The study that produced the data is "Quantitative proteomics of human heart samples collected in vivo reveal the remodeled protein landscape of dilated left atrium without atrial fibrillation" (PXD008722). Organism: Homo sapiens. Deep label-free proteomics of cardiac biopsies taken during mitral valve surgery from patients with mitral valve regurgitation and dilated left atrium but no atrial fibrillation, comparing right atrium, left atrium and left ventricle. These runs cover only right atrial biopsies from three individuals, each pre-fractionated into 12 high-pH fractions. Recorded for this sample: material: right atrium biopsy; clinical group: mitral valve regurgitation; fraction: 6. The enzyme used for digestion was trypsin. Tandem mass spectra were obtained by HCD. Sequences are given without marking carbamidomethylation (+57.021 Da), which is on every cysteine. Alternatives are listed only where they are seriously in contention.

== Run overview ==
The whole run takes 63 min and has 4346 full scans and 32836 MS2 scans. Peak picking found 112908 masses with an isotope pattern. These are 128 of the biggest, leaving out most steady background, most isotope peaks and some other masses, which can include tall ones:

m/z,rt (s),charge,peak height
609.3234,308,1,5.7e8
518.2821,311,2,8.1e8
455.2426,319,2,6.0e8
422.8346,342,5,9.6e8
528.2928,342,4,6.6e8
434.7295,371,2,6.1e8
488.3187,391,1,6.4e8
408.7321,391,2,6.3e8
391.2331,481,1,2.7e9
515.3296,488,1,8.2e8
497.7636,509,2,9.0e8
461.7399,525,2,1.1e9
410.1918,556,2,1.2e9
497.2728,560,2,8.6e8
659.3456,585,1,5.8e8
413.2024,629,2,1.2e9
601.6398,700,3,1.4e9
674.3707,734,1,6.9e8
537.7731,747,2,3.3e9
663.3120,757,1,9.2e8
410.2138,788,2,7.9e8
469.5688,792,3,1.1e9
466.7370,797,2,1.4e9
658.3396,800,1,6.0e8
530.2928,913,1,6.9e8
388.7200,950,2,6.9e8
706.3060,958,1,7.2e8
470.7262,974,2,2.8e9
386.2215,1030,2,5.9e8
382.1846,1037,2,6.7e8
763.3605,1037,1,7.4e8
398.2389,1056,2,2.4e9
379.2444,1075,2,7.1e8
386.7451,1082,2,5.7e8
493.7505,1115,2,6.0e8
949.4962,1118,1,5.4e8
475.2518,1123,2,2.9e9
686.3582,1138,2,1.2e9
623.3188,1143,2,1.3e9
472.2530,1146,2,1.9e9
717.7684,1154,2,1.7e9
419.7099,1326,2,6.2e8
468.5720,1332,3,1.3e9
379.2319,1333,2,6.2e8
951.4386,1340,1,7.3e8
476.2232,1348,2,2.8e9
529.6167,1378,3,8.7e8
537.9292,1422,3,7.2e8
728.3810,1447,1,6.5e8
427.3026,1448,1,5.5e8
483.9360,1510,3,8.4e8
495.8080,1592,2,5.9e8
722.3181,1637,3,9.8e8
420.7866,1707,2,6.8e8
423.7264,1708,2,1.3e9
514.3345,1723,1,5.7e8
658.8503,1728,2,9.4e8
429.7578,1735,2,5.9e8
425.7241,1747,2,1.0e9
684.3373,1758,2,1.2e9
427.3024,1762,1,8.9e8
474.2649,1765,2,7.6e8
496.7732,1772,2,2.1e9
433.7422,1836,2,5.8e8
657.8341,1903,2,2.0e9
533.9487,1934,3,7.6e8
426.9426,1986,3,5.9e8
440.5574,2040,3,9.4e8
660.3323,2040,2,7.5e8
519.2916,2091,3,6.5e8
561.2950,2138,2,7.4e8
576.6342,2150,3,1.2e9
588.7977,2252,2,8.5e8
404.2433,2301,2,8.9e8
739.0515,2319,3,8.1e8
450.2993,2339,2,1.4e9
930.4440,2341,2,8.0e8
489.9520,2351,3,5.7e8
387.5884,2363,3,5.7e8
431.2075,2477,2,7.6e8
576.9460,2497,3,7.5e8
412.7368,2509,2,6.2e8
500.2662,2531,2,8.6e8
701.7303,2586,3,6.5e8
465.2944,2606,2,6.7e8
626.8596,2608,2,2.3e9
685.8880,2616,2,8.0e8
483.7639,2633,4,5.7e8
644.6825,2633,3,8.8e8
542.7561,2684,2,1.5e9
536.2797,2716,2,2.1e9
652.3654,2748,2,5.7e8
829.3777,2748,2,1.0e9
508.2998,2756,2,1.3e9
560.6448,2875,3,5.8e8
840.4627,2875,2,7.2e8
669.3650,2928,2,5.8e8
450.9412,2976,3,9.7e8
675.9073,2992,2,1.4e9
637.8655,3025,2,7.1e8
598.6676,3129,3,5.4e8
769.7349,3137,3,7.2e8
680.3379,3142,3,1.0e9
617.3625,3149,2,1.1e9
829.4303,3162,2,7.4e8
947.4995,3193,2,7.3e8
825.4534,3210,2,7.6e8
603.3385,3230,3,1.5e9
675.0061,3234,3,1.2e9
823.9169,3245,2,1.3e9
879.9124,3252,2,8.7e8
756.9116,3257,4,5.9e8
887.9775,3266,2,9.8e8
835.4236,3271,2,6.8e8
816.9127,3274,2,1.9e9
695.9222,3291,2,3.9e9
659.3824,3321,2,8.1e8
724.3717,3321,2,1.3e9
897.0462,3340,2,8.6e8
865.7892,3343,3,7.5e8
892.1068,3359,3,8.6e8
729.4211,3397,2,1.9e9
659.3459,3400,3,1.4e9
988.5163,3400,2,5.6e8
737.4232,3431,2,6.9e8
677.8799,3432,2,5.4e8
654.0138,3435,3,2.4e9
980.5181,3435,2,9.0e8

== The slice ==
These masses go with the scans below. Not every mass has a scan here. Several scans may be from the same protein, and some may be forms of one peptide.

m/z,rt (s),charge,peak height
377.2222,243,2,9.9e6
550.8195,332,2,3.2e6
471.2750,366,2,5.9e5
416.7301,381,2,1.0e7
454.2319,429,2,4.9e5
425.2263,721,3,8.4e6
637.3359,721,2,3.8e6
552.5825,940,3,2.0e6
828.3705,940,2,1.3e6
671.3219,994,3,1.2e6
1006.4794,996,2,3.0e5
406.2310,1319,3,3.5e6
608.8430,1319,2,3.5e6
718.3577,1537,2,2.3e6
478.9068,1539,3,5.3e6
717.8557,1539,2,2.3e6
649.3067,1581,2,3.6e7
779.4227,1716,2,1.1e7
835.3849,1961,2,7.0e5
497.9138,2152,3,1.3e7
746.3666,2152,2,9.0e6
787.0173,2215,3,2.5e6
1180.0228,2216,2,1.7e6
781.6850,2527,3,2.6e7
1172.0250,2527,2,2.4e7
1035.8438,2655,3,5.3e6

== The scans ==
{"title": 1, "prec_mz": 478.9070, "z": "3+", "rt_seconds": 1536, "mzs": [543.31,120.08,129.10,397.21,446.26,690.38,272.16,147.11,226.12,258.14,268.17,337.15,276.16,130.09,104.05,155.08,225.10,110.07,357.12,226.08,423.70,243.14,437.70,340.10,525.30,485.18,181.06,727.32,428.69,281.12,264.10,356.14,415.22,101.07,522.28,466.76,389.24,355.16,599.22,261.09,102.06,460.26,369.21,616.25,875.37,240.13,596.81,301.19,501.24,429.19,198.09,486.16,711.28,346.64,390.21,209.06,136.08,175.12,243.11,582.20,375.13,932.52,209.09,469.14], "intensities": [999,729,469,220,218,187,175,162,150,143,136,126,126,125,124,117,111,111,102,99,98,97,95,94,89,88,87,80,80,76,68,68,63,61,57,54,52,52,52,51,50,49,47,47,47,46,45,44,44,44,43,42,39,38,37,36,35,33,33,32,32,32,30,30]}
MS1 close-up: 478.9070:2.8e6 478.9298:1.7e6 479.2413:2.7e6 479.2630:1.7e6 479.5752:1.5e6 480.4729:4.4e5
Candidates, best first:
1) QNMENKFPGLEK (prob. 99%)
Protein: Inositol polyphosphate 1-phosphatase (INPP1, P49441)
Labelled peaks: 543.31 [y5] | 120.08 [imm. F] | 129.10 [y1-18] | 397.21 [int(PGLE)] | 446.26 [y4] | 690.38 [y6] | 272.16 [y5^2] | 147.11 [y1] | 258.14 [y2-18] | 268.17 [int(PGL)] | 276.16 [y2] | 130.09 [y1-17] | 104.05 [imm. M] | 155.08 [int(PG)] | 225.10 [b2-18] | 357.12 [b3-17] | 226.08 [b2-17] | 243.14 [int(NK)] | 437.70 [b7-18^2] | 525.30 [y5-18] | 485.18 [b4-18] | 727.32 [b6-18] | 356.14 [b3-18] | 101.07 [a1] | 522.28 [y9-18^2] | 466.76 [y8^2] | 389.24 [y3] | 599.22 [b5-18] | 261.09 [int(ME)] | 102.06 [imm. E] | 875.37 [b7-17] | 596.81 [y10^2] | 486.16 [b4-17] | 390.21 [int(NKF)] | 243.11 [b2] | 375.13 [int(NME)] | 932.52 [y8]

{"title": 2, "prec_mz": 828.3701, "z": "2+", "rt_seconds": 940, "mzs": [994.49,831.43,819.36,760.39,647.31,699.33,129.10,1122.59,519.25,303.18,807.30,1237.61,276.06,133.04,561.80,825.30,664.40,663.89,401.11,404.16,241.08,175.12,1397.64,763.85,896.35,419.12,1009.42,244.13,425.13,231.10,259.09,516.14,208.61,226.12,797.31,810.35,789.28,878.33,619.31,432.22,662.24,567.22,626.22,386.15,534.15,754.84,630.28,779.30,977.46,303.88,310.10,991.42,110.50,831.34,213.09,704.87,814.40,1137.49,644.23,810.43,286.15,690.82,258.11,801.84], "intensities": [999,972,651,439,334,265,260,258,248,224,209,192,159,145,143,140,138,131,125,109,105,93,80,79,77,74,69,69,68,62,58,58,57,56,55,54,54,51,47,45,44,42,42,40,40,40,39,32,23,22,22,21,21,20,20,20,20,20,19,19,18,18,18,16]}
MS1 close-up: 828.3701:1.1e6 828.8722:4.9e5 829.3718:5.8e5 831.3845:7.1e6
Candidates, best first:
1) EECDKYALQSQ(+0.98)QR (prob. 98%)
Protein: 3-ketoacyl-CoA thiolase, mitochondrial (ACAA2, P42765)
Labelled peaks: 994.49 [y8] | 831.43 [y7] | 819.36 [parent-18^2] | 760.39 [y6] | 647.31 [y5] | 699.33 [y11^2] | 1122.59 [y9] | 519.25 [y4] | 303.18 [y2] | 807.30 [b6-18] | 1237.61 [y10] | 276.06 [int(CD)] | 133.04 [imm. C(cam)] | 561.80 [y9^2] | 825.30 [b6] | 401.11 [b3-18] | 404.16 [int(CDK)] | 241.08 [b2-18] | 175.12 [y1] | 1397.64 [y11] | 763.85 [y12^2] | 896.35 [b7] | 419.12 [b3] | 1009.42 [b8] | 244.13 [int(DK)] | 231.10 [a2] | 259.09 [b2] | 516.14 [b4-18] | 797.31 [a6] | 878.33 [b7-18] | 619.31 [y10^2] | 432.22 [y3] | 662.24 [b5] | 567.22 [int(CDKY)] | 534.15 [b4] | 754.84 [y12-18^2] | 630.28 [y5-17] | 977.46 [y8-17] | 991.42 [b8-18] | 814.40 [y7-17] | 1137.49 [b9] | 644.23 [b5-18] | 286.15 [y2-17] | 258.11 [int(Q(+0.98)Q)]

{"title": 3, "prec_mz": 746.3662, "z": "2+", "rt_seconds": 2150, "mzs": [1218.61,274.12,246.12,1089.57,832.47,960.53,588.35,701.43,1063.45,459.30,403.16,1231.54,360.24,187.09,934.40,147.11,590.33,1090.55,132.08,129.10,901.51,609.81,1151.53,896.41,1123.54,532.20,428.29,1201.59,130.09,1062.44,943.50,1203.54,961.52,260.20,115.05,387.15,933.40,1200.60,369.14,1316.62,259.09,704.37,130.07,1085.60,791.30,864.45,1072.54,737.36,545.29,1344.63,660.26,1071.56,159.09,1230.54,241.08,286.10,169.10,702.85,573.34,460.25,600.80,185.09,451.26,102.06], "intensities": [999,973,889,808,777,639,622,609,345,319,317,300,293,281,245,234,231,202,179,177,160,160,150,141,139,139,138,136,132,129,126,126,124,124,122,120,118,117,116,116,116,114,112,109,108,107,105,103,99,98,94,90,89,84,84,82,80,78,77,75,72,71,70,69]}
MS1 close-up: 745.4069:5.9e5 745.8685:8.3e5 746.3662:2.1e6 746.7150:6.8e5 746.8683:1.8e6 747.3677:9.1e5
Candidates, best first:
1) SWEEQMIEVGRK (prob. 99%)
Protein: Transcription factor A, mitochondrial (TFAM, Q00059)
Labelled peaks: 1218.61 [y10] | 274.12 [b2] | 246.12 [a2] | 1089.57 [y9] | 832.47 [y7] | 960.53 [y8] | 588.35 [y5] | 701.43 [y6] | 459.30 [y4] | 403.16 [b3] | 360.24 [y3] | 147.11 [y1] | 129.10 [y1-18] | 609.81 [y10^2] | 532.20 [b4] | 1201.59 [y10-17] | 130.09 [y1-17] | 943.50 [y8-17] | 387.15 [int(EEQ)] | 1200.60 [y10-18] | 369.14 [int(EEQ-18)] | 259.09 [int(EE)] | 791.30 [b6] | 1072.54 [y9-17] | 737.36 [parent-18^2] | 545.29 [y9^2] | 660.26 [b5] | 1071.56 [y9-18] | 159.09 [imm. W] | 241.08 [int(EE-18)] | 702.85 [y11^2] | 600.80 [y10-18^2] | 102.06 [imm. E]
Another precursor seems to contribute: RAFPCWDEPAIK/2 at m/z 745.37, with 260.20 [y2] | 428.29 [y4] | 933.40 [b7] | 1062.44 [b8] | 1230.54 [b10]

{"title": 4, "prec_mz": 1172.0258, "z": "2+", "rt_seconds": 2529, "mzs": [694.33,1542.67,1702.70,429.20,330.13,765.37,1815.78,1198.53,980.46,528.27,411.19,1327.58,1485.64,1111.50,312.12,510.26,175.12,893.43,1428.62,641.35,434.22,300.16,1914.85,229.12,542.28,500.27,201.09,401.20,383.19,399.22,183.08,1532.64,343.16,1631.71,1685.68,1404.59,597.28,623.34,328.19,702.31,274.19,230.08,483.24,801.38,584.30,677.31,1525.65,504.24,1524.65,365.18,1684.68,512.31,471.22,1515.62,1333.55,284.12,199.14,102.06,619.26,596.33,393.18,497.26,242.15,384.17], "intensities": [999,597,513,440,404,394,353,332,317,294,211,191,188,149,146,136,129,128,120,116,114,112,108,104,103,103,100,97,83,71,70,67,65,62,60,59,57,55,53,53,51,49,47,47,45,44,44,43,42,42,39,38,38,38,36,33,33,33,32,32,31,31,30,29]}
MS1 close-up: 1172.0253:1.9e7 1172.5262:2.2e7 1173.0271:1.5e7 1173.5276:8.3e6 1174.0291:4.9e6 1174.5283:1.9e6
Candidates, best first:
1) EAEVVLCGGTESMSQAPYCVR (prob. 99%)
Protein: 3-ketoacyl-CoA thiolase, mitochondrial (ACAA2, P42765)
Labelled peaks: 694.33 [y5] | 1542.67 [y14] | 1702.70 [y15] | 429.20 [b4] | 330.13 [b3] | 765.37 [y6] | 1815.78 [y16] | 1198.53 [y10] | 980.46 [y8] | 528.27 [b5] | 411.19 [b4-18] | 1327.58 [y11] | 1485.64 [y13] | 1111.50 [y9] | 312.12 [b3-18] | 510.26 [b5-18] | 175.12 [y1] | 893.43 [y7] | 1428.62 [y12] | 641.35 [b6] | 434.22 [y3] | 300.16 [int(AEV)] | 1914.85 [y17] | 229.12 [int(EV)] | 500.27 [a5] | 201.09 [b2] | 401.20 [a4] | 399.22 [int(AEVV)] | 183.08 [b2-18] | 1631.71 [b16-18] | 1685.68 [y15-17] | 597.28 [y4] | 623.34 [b6-18] | 328.19 [int(EVV)] | 274.19 [y2] | 801.38 [b7] | 677.31 [y5-17] | 1525.65 [y14-17] | 1524.65 [y14-18] | 1684.68 [y15-18] | 199.14 [int(VV)] | 102.06 [a1]

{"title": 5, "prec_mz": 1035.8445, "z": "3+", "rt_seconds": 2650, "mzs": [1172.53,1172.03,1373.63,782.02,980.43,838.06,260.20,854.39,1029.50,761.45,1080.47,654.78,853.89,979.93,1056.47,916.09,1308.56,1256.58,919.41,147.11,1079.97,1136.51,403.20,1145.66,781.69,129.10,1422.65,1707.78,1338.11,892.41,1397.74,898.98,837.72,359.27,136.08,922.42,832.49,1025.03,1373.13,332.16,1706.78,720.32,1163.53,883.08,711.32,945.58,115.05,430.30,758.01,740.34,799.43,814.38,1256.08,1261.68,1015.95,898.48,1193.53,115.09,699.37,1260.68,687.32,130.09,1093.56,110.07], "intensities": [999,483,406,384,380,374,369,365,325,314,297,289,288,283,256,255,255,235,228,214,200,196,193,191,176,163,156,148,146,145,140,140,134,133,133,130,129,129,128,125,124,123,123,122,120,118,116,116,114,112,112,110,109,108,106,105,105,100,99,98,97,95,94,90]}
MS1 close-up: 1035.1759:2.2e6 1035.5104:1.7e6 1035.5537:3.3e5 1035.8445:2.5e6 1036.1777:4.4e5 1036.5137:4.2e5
Candidates, best first:
1) FRDEELEHHDIGLDHDAELAPAYAVLK selected as M+2 (prob. 99%)
Protein: NADPH-dependent 3-demethoxyubiquinone 3-hydroxylase, mitochondrial (COQ7, Q99807)
Labelled peaks: 1172.53 [b20^2 M+1] | 1172.03 [b20^2] | 1373.63 [b24^2 M+1] | 980.43 [b16^2 M+1] | 260.20 [y2] | 854.39 [b14^2 M+1] | 1029.50 [parent-17^3] | 761.45 [y7] | 1080.47 [b18^2 M+1] | 654.78 [b10^2] | 853.89 [b14^2] | 979.93 [b16^2] | 1056.47 [b8] | 1308.56 [b10] | 1256.58 [b22^2 M+1] | 919.41 [b7] | 147.11 [y1] | 1079.97 [b18^2] | 1136.51 [b19^2] | 403.20 [int(APAY)] | 1145.66 [y11] | 129.10 [y1-18] | 1422.65 [b25^2] | 1707.78 [b14 M+1] | 1397.74 [y13] | 898.98 [y17^2 M+1] | 359.27 [y3] | 136.08 [imm. Y] | 922.42 [b15^2] | 832.49 [y8] | 1373.13 [b24^2] | 332.16 [int(PAY)] | 1706.78 [b14] | 1163.53 [b20-17^2] | 711.32 [b11^2] | 945.58 [y9] | 430.30 [y4] | 1256.08 [b22^2] | 1261.68 [y12 M+1] | 898.48 [y17^2] | 1193.53 [b9] | 699.37 [y13^2] | 1260.68 [y12] | 130.09 [y1-17] | 110.07 [imm. H]

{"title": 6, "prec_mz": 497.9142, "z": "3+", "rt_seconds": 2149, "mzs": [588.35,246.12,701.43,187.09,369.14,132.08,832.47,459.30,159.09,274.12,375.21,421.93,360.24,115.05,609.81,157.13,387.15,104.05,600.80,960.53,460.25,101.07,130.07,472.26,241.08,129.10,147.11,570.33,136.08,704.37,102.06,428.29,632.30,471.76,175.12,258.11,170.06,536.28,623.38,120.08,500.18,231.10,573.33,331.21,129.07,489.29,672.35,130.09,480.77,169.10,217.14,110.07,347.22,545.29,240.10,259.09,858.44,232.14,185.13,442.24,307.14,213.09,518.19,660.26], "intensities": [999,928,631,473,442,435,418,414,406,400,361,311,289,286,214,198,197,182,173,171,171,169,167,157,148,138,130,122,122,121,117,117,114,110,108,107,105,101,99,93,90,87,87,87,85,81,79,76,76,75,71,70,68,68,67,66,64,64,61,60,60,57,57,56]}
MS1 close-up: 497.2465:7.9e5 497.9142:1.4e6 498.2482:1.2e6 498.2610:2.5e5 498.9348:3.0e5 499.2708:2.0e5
The same neutral mass as scan 3, at another charge and at about the same time. Recurring here: that scan's y3, y4, y5, y6, y7, y8, y9^2 and y10^2.
Candidates, best first:
1) SWEEQMIEVGRK (prob. 99%)
Protein: Transcription factor A, mitochondrial (TFAM, Q00059)
Labelled peaks: 588.35 [y5] | 246.12 [a2] | 701.43 [y6] | 369.14 [int(EEQ-18)] | 832.47 [y7] | 459.30 [y4] | 159.09 [imm. W] | 274.12 [b2] | 360.24 [y3] | 609.81 [y10^2] | 387.15 [int(EEQ)] | 104.05 [imm. M] | 600.80 [y10-18^2] | 960.53 [y8] | 101.07 [imm. Q] | 472.26 [y8-17^2] | 241.08 [int(EE-18)] | 129.10 [y1-18] | 147.11 [y1] | 570.33 [y5-18] | 102.06 [imm. E] | 471.76 [y8-18^2] | 258.11 [int(EQ)] | 536.28 [y9-18^2] | 231.10 [int(EE-28)] | 130.09 [y1-17] | 480.77 [y8^2] | 545.29 [y9^2] | 240.10 [int(EQ-18)] | 259.09 [int(EE)] | 442.24 [int(EVGR)] | 518.19 [int(EEQM)] | 660.26 [b5]
Another precursor seems to contribute: RAFPCWDEPAIK/3 at m/z 497.25, with 375.21 [b3] | 428.29 [y4] | 632.30 [b5] | 672.35 [y6] | 858.44 [y7]

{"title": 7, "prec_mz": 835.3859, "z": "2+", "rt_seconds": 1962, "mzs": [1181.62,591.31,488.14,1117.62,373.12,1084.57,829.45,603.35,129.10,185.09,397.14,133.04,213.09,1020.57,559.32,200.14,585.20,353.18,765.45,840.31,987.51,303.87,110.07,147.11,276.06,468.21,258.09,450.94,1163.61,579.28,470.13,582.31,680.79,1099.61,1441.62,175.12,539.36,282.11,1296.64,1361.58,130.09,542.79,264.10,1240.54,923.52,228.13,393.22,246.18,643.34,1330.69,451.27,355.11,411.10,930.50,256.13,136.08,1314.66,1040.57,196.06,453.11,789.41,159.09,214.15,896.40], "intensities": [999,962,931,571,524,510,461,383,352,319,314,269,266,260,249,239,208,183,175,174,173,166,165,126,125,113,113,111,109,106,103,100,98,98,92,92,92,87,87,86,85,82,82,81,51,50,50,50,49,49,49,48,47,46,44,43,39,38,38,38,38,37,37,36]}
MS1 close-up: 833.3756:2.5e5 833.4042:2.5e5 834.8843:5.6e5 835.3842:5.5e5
Candidates, best first: no peptide assigned

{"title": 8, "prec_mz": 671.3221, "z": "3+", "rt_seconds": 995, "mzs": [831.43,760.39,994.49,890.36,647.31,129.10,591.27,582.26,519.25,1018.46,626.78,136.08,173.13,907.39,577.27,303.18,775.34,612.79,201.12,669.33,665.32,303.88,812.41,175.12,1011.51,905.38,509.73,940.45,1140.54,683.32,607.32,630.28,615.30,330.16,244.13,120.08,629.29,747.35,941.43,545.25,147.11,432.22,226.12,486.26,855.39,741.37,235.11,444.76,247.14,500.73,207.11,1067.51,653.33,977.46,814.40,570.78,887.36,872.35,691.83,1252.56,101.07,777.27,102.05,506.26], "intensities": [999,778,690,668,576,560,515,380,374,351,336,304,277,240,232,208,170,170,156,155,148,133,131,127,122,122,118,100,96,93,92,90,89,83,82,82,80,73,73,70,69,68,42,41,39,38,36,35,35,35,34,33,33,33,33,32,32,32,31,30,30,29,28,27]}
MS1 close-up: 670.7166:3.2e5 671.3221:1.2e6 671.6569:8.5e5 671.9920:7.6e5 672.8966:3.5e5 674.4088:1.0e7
Against scan 2, this peptide measures about 356.22 Da heavier. Recurring here: scan 2's y1, y2, y3, y4, y5, y6, y7 and y8. Moved by the same mass: that scan's b2 to 615.30 (b5 here), b3 to 775.34 (b6 here), b4 to 890.36 (b7 here), b5 to 1018.46 (b8 here), b7 to 1252.56 (b10 here).
Candidates, best first:
1) ISREECDKYALQSQ(+0.98)QR (prob. 95%)
Protein: 3-ketoacyl-CoA thiolase, mitochondrial (ACAA2, P42765)
Labelled peaks: 831.43 [y7] | 760.39 [y6] | 994.49 [y8] | 890.36 [b7] | 647.31 [y5] | 591.27 [b9^2] | 582.26 [b9-18^2] | 519.25 [y4] | 1018.46 [b8] | 626.78 [b10^2] | 136.08 [imm. Y] | 173.13 [a2] | 303.18 [y2] | 775.34 [b6] | 201.12 [b2] | 665.32 [parent-18^3] | 175.12 [y1] | 509.73 [b8^2] | 683.32 [b11^2] | 630.28 [y5-17] | 615.30 [b5] | 244.13 [int(DK)] | 629.29 [y5-18] | 747.35 [a6] | 432.22 [y3] | 486.26 [b4] | 855.39 [b14^2] | 235.11 [int(YA)] | 500.73 [b8-18^2] | 207.11 [int(YA-28)] | 977.46 [y8-17] | 814.40 [y7-17] | 872.35 [b7-18] | 1252.56 [b10] | 101.07 [imm. Q] | 102.05 [imm. E]

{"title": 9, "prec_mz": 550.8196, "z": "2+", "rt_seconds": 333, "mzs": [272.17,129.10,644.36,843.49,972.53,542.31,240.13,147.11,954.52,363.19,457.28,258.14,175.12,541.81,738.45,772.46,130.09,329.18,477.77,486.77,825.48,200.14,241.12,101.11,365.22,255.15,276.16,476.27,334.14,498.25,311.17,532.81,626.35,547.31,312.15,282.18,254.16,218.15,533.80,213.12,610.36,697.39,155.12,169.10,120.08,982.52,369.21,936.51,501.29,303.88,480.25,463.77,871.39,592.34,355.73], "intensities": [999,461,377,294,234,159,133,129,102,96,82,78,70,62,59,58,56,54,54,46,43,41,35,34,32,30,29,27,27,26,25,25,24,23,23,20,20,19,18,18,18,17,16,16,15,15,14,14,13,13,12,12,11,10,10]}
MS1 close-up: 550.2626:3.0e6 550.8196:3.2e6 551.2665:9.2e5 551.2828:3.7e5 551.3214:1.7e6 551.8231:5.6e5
Candidates, best first:
1) KEAKPAISEK (prob. 99%)
Protein: Triadin (TRDN, Q13061)
Labelled peaks: 129.10 [y1-18] | 644.36 [y6] | 843.49 [y8] | 972.53 [y9] | 542.31 [parent-17^2] | 240.13 [b2-18] | 147.11 [y1] | 954.52 [b9] | 363.19 [y3] | 457.28 [b4] | 258.14 [b2] | 541.81 [parent-18^2] | 738.45 [b7] | 772.46 [y7] | 130.09 [y1-17] | 329.18 [b3] | 477.77 [b9^2] | 486.77 [y9^2] | 825.48 [b8] | 200.14 [int(AK)] | 241.12 [b2-17] | 101.11 [a1] | 276.16 [y2] | 476.27 [y4] | 498.25 [int(PAISE)] | 311.17 [b3-18] | 626.35 [y6-18] | 547.31 [y5] | 312.15 [b3-17] | 282.18 [int(PAI)] | 169.10 [int(PA)] | 369.21 [int(PAIS)] | 936.51 [b9-18]

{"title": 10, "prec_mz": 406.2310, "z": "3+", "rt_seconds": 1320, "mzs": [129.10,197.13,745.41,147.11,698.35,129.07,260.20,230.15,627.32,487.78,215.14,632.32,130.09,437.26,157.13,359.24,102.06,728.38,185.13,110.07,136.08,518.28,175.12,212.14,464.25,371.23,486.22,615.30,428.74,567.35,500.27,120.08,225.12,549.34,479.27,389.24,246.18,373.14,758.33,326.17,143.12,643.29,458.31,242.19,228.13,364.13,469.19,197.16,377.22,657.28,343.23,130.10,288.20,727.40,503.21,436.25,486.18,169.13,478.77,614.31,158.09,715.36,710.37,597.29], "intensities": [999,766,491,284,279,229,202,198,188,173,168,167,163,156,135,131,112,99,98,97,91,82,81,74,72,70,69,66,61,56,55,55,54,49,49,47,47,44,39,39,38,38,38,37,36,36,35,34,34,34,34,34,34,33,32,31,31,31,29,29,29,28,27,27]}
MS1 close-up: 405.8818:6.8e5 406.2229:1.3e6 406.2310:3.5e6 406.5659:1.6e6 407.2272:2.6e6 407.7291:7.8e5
Candidates, best first:
1) EITKLNEELK (prob. 99%)
Protein: Early endosome antigen 1 (EEA1, Q15075)
Labelled peaks: 129.10 [y1-18] | 745.41 [y6] | 147.11 [y1] | 260.20 [y2] | 487.78 [y8^2] | 215.14 [a2] | 632.32 [y5] | 130.09 [y1-17] | 437.26 [y7^2] | 102.06 [a1] | 728.38 [y6-17] | 518.28 [y4] | 371.23 [y3-18] | 486.22 [int(LNEE)] | 615.30 [y5-17] | 428.74 [y7-17^2] | 567.35 [b5-18] | 500.27 [y4-18] | 225.12 [b2-18] | 479.27 [y8-17^2] | 389.24 [y3] | 373.14 [int(NEE)] | 326.17 [b3-18] | 242.19 [y2-18] | 343.23 [int(ITK)] | 727.40 [y6-18] | 478.77 [y8-18^2] | 614.31 [y5-18]

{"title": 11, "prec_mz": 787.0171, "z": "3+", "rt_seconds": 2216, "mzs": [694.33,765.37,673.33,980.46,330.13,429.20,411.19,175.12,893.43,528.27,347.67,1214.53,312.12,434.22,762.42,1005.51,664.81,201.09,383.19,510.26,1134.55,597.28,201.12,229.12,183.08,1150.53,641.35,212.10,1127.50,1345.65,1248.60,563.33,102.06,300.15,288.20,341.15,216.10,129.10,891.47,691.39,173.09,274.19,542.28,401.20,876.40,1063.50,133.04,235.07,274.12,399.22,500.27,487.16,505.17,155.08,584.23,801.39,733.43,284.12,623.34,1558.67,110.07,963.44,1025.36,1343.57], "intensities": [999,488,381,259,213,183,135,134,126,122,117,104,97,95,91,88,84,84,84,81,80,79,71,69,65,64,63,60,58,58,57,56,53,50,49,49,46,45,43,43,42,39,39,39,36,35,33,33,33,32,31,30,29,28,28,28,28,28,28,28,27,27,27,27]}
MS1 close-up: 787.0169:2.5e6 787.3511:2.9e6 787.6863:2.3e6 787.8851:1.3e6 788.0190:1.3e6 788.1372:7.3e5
Compared with scan 4, the neutral mass is about 15.99 Da heavier. Shared peaks include that scan's y1, y2, y3, y4, y5, y6, y7 and y8. Shifted by that mass: that scan's y9 to 1127.50, y10 to 1214.53, y11 to 1343.57, y14 to 1558.67.
Candidates, best first:
1) EAEVVLCGGTESM(+15.99)SQAPYCVR (prob. 99%)
Protein: 3-ketoacyl-CoA thiolase, mitochondrial (ACAA2, P42765)
Labelled peaks: 694.33 [y5] | 765.37 [y6] | 980.46 [y8] | 330.13 [b3] | 429.20 [b4] | 411.19 [b4-18] | 175.12 [y1] | 893.43 [y7] | 528.27 [b5] | 347.67 [y5^2] | 1214.53 [y10] | 312.12 [b3-18] | 434.22 [y3] | 201.09 [b2] | 383.19 [y6^2] | 510.26 [b5-18] | 597.28 [y4] | 201.12 [int(EV-28)] | 229.12 [int(EV)] | 183.08 [b2-18] | 1150.53 [y10-64] | 641.35 [b6] | 1127.50 [y9] | 102.06 [a1] | 300.15 [int(AEV)] | 216.10 [int(SQ)] | 173.09 [a2] | 274.19 [y2] | 401.20 [a4] | 876.40 [y7-17] | 1063.50 [y9-64] | 133.04 [imm. C(cam)] | 235.07 [int(SM(+15.99))] | 274.12 [int(LC)] | 399.22 [int(AEVV)] | 500.27 [a5] | 801.39 [b7] | 623.34 [b6-18] | 1558.67 [y14] | 963.44 [y8-17] | 1343.57 [y11]

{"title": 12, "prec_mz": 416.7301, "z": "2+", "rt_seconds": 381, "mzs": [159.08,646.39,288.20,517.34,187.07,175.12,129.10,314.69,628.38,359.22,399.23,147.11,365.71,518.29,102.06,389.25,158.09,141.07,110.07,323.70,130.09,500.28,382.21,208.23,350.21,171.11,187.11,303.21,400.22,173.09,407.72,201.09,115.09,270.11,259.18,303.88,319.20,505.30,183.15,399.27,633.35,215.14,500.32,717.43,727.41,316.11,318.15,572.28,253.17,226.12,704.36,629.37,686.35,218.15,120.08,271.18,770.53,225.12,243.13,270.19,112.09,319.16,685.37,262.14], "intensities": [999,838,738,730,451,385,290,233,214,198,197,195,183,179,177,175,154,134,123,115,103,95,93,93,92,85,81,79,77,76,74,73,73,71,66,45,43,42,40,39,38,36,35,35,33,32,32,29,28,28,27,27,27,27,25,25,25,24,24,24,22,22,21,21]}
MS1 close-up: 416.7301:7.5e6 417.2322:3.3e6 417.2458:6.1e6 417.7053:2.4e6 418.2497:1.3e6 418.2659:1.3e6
Candidates, best first:
1) EGEKNKK (prob. 45%)
2) GEEKNKK (prob. 15%)
Protein: Inositol polyphosphate 1-phosphatase (INPP1, P49441), if the peptide is right
Labelled peaks (top candidate): 159.08 [a2] | 646.39 [y5] | 517.34 [y4] | 187.07 [b2] | 129.10 [y1-18] | 314.69 [y5-18^2] | 628.38 [y5-18] | 147.11 [y1] | 102.06 [a1] | 389.25 [y3] | 323.70 [y5^2] | 130.09 [y1-17] | 500.28 [int(EKNK)] | 407.72 [parent-18^2] | 259.18 [y4^2] | 500.32 [y4-17] | 316.11 [b3] | 686.35 [b6]

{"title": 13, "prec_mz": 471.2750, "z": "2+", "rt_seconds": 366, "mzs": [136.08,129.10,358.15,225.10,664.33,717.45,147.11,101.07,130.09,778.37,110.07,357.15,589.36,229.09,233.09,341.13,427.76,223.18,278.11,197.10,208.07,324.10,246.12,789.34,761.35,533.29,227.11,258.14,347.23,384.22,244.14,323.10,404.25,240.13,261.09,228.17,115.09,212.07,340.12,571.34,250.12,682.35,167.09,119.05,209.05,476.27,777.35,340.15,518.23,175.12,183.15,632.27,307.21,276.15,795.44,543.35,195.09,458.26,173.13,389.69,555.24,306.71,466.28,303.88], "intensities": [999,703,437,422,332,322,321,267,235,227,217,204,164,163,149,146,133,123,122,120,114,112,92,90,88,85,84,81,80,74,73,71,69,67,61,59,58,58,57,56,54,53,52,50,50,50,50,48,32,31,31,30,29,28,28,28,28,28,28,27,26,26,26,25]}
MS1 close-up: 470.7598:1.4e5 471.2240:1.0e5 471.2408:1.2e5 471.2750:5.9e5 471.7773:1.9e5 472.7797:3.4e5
Candidates, best first:
1) SHKLESIK (prob. 99%)
Protein: Early endosome antigen 1 (EEA1, Q15075)
Labelled peaks: 129.10 [y1-18] | 225.10 [b2] | 717.45 [y6] | 147.11 [y1] | 130.09 [y1-17] | 110.07 [imm. H] | 589.36 [y5] | 427.76 [y7^2] | 197.10 [a2] | 347.23 [y3] | 571.34 [y5-18] | 682.35 [b6] | 476.27 [y4] | 795.44 [b7] | 458.26 [y4-18] | 466.28 [b4]

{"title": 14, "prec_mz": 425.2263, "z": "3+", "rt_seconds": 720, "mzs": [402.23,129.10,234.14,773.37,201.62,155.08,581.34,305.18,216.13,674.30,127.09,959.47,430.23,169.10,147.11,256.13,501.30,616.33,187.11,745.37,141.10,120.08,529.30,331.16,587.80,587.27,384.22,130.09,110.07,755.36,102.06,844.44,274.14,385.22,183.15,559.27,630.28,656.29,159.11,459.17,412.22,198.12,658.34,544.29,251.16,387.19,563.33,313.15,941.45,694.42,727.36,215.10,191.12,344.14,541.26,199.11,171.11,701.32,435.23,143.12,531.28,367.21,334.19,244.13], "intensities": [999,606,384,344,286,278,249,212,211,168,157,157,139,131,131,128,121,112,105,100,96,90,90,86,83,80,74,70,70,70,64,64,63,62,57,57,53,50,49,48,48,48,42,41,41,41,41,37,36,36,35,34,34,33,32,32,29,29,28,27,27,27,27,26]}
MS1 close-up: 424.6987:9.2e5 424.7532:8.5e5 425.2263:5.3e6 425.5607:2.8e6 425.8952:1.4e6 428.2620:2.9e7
Candidates, best first:
1) VSKDVEDVPASK (prob. 99%)
Protein: Triadin (TRDN, Q13061)
Labelled peaks: 402.23 [y4] | 129.10 [y1-18] | 234.14 [y2] | 773.37 [b7] | 201.62 [y4^2] | 305.18 [y3] | 216.13 [y2-18] | 959.47 [y9] | 430.23 [b4] | 169.10 [b2-18] | 147.11 [y1] | 256.13 [int(PAS)] | 501.30 [y5] | 616.33 [y6] | 187.11 [b2] | 745.37 [y7] | 529.30 [b5] | 331.16 [int(SKD)] | 587.80 [y11^2] | 384.22 [y4-18] | 130.09 [y1-17] | 755.36 [b7-18] | 102.06 [imm. E] | 844.44 [y8] | 159.11 [a2] | 459.17 [int(DVED)] | 412.22 [b4-18] | 658.34 [b6] | 544.29 [y10^2] | 251.16 [y5^2] | 387.19 [b7^2] | 313.15 [int(SKD-18)] | 941.45 [y9-18] | 727.36 [y7-18] | 215.10 [int(DV)] | 344.14 [int(DVE)] | 244.13 [int(KD)]

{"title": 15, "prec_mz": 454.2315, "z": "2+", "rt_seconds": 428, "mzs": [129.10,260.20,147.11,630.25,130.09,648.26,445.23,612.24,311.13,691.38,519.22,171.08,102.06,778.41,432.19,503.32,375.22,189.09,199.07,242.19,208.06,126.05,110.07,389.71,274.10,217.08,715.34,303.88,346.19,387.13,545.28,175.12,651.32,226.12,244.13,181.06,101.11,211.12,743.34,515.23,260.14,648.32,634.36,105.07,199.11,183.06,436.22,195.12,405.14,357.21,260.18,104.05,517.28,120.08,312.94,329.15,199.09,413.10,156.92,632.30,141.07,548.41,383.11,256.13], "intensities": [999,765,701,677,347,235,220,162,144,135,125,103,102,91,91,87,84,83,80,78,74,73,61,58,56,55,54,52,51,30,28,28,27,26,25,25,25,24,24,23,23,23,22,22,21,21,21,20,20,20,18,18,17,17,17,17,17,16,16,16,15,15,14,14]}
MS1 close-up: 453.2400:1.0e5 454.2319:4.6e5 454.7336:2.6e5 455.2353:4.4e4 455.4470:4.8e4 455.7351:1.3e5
Candidates, best first:
1) ESGMKDIK (prob. 99%)
Protein: EMILIN-2 (EMILIN2, Q9BXX0)
Labelled peaks: 129.10 [y1-18] | 260.20 [y2] | 147.11 [y1] | 630.25 [b6-18] | 130.09 [y1-17] | 648.26 [b6] | 445.23 [parent-18^2] | 691.38 [y6] | 102.06 [a1] | 778.41 [y7] | 432.19 [int(GMKD)] | 503.32 [y4] | 375.22 [y3] | 189.09 [a2] | 199.07 [b2-18] | 242.19 [y2-18] | 389.71 [y7^2] | 274.10 [b3] | 217.08 [b2] | 346.19 [y6^2] | 387.13 [b4-18] | 244.13 [int(KD)] | 101.11 [imm. K] | 743.34 [b7-18] | 515.23 [b5-18] | 260.14 [int(MK)] | 634.36 [y5] | 405.14 [b4] | 357.21 [y3-18] | 104.05 [imm. M]

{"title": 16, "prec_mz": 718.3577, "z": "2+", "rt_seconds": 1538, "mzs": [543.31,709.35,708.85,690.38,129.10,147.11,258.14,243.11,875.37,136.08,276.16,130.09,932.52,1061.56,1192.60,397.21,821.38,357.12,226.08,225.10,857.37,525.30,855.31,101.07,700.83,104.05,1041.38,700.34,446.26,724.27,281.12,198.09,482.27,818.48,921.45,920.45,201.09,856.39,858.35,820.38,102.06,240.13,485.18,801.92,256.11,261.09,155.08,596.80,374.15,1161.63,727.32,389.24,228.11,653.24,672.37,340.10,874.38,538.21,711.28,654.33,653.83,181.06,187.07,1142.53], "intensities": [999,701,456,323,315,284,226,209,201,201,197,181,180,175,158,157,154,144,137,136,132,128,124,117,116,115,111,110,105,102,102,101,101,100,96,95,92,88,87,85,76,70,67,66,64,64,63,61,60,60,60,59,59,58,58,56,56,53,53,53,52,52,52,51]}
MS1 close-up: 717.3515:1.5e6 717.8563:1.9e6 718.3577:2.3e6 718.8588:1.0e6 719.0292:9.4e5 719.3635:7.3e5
Candidates, best first:
1) QNMENKFPGLEK selected as M+1 (prob. 99%)
Protein: Inositol polyphosphate 1-phosphatase (INPP1, P49441)
Labelled peaks: 543.31 [y5] | 709.35 [parent-17^2] | 708.85 [parent-18^2] | 690.38 [y6] | 129.10 [y1-18] | 147.11 [y1] | 258.14 [y2-18] | 243.11 [b2] | 875.37 [b7-17] | 276.16 [y2] | 130.09 [y1-17] | 932.52 [y8] | 1061.56 [y9] | 1192.60 [y10] | 397.21 [int(PGLE)] | 357.12 [b3-17] | 226.08 [b2-17] | 225.10 [b2-18] | 525.30 [y5-18] | 101.07 [a1] | 104.05 [imm. M] | 446.26 [y4] | 818.48 [y7] | 102.06 [imm. E] | 485.18 [b4-18] | 261.09 [int(ME)] | 155.08 [int(PG)] | 596.80 [y10^2] | 374.15 [b3] | 727.32 [b6-18] | 389.24 [y3] | 672.37 [y6-18] | 874.38 [b7-18] | 654.33 [y11^2 M+1] | 653.83 [y11^2] | 1142.53 [b10-17]

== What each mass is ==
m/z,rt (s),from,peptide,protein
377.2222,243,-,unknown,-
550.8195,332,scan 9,KEAKPAISEK,TRDN
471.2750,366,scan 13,SHKLESIK,EEA1
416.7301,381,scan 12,EGEKNKK (only a guess),"INPP1, if the peptide is right"
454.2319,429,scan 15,ESGMKDIK,EMILIN2
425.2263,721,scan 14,VSKDVEDVPASK,TRDN
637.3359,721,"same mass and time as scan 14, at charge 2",VSKDVEDVPASK,TRDN
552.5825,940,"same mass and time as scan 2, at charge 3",EECDKYALQSQ(+0.98)QR,ACAA2
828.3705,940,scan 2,EECDKYALQSQ(+0.98)QR,ACAA2
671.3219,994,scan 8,ISREECDKYALQSQ(+0.98)QR,ACAA2
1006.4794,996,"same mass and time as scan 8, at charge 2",ISREECDKYALQSQ(+0.98)QR,ACAA2
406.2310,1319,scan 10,EITKLNEELK,EEA1
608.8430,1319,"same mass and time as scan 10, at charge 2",EITKLNEELK,EEA1
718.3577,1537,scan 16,QNMENKFPGLEK selected as M+1,INPP1
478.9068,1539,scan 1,QNMENKFPGLEK,INPP1
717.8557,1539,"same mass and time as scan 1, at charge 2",QNMENKFPGLEK,INPP1
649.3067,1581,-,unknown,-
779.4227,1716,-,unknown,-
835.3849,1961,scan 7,unknown,-
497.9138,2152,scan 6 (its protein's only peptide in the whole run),SWEEQMIEVGRK,TFAM (rests on one peptide)
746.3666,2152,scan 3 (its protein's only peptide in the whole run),SWEEQMIEVGRK,TFAM (rests on one peptide)
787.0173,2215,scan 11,EAEVVLCGGTESM(+15.99)SQAPYCVR,ACAA2
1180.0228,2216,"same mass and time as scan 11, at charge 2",EAEVVLCGGTESM(+15.99)SQAPYCVR,ACAA2
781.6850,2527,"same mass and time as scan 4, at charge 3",EAEVVLCGGTESMSQAPYCVR,ACAA2
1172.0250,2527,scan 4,EAEVVLCGGTESMSQAPYCVR,ACAA2
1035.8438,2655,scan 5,FRDEELEHHDIGLDHDAELAPAYAVLK selected as M+2,COQ7

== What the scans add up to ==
- Scans 2, 4, 8 and 11: 3 peptides of 3-ketoacyl-CoA thiolase, mitochondrial (ACAA2, P42765). These scans cover residues 110-130 and 174-189 of its 397 residues.
- Scans 9 and 14: 2 peptides of Triadin (TRDN, Q13061). These scans cover residues 528-537 and 657-668 of its 729 residues.
- Scans 10 and 13: 2 peptides of Early endosome antigen 1 (EEA1, Q15075). These scans cover residues 1139-1156 of its 1411 residues.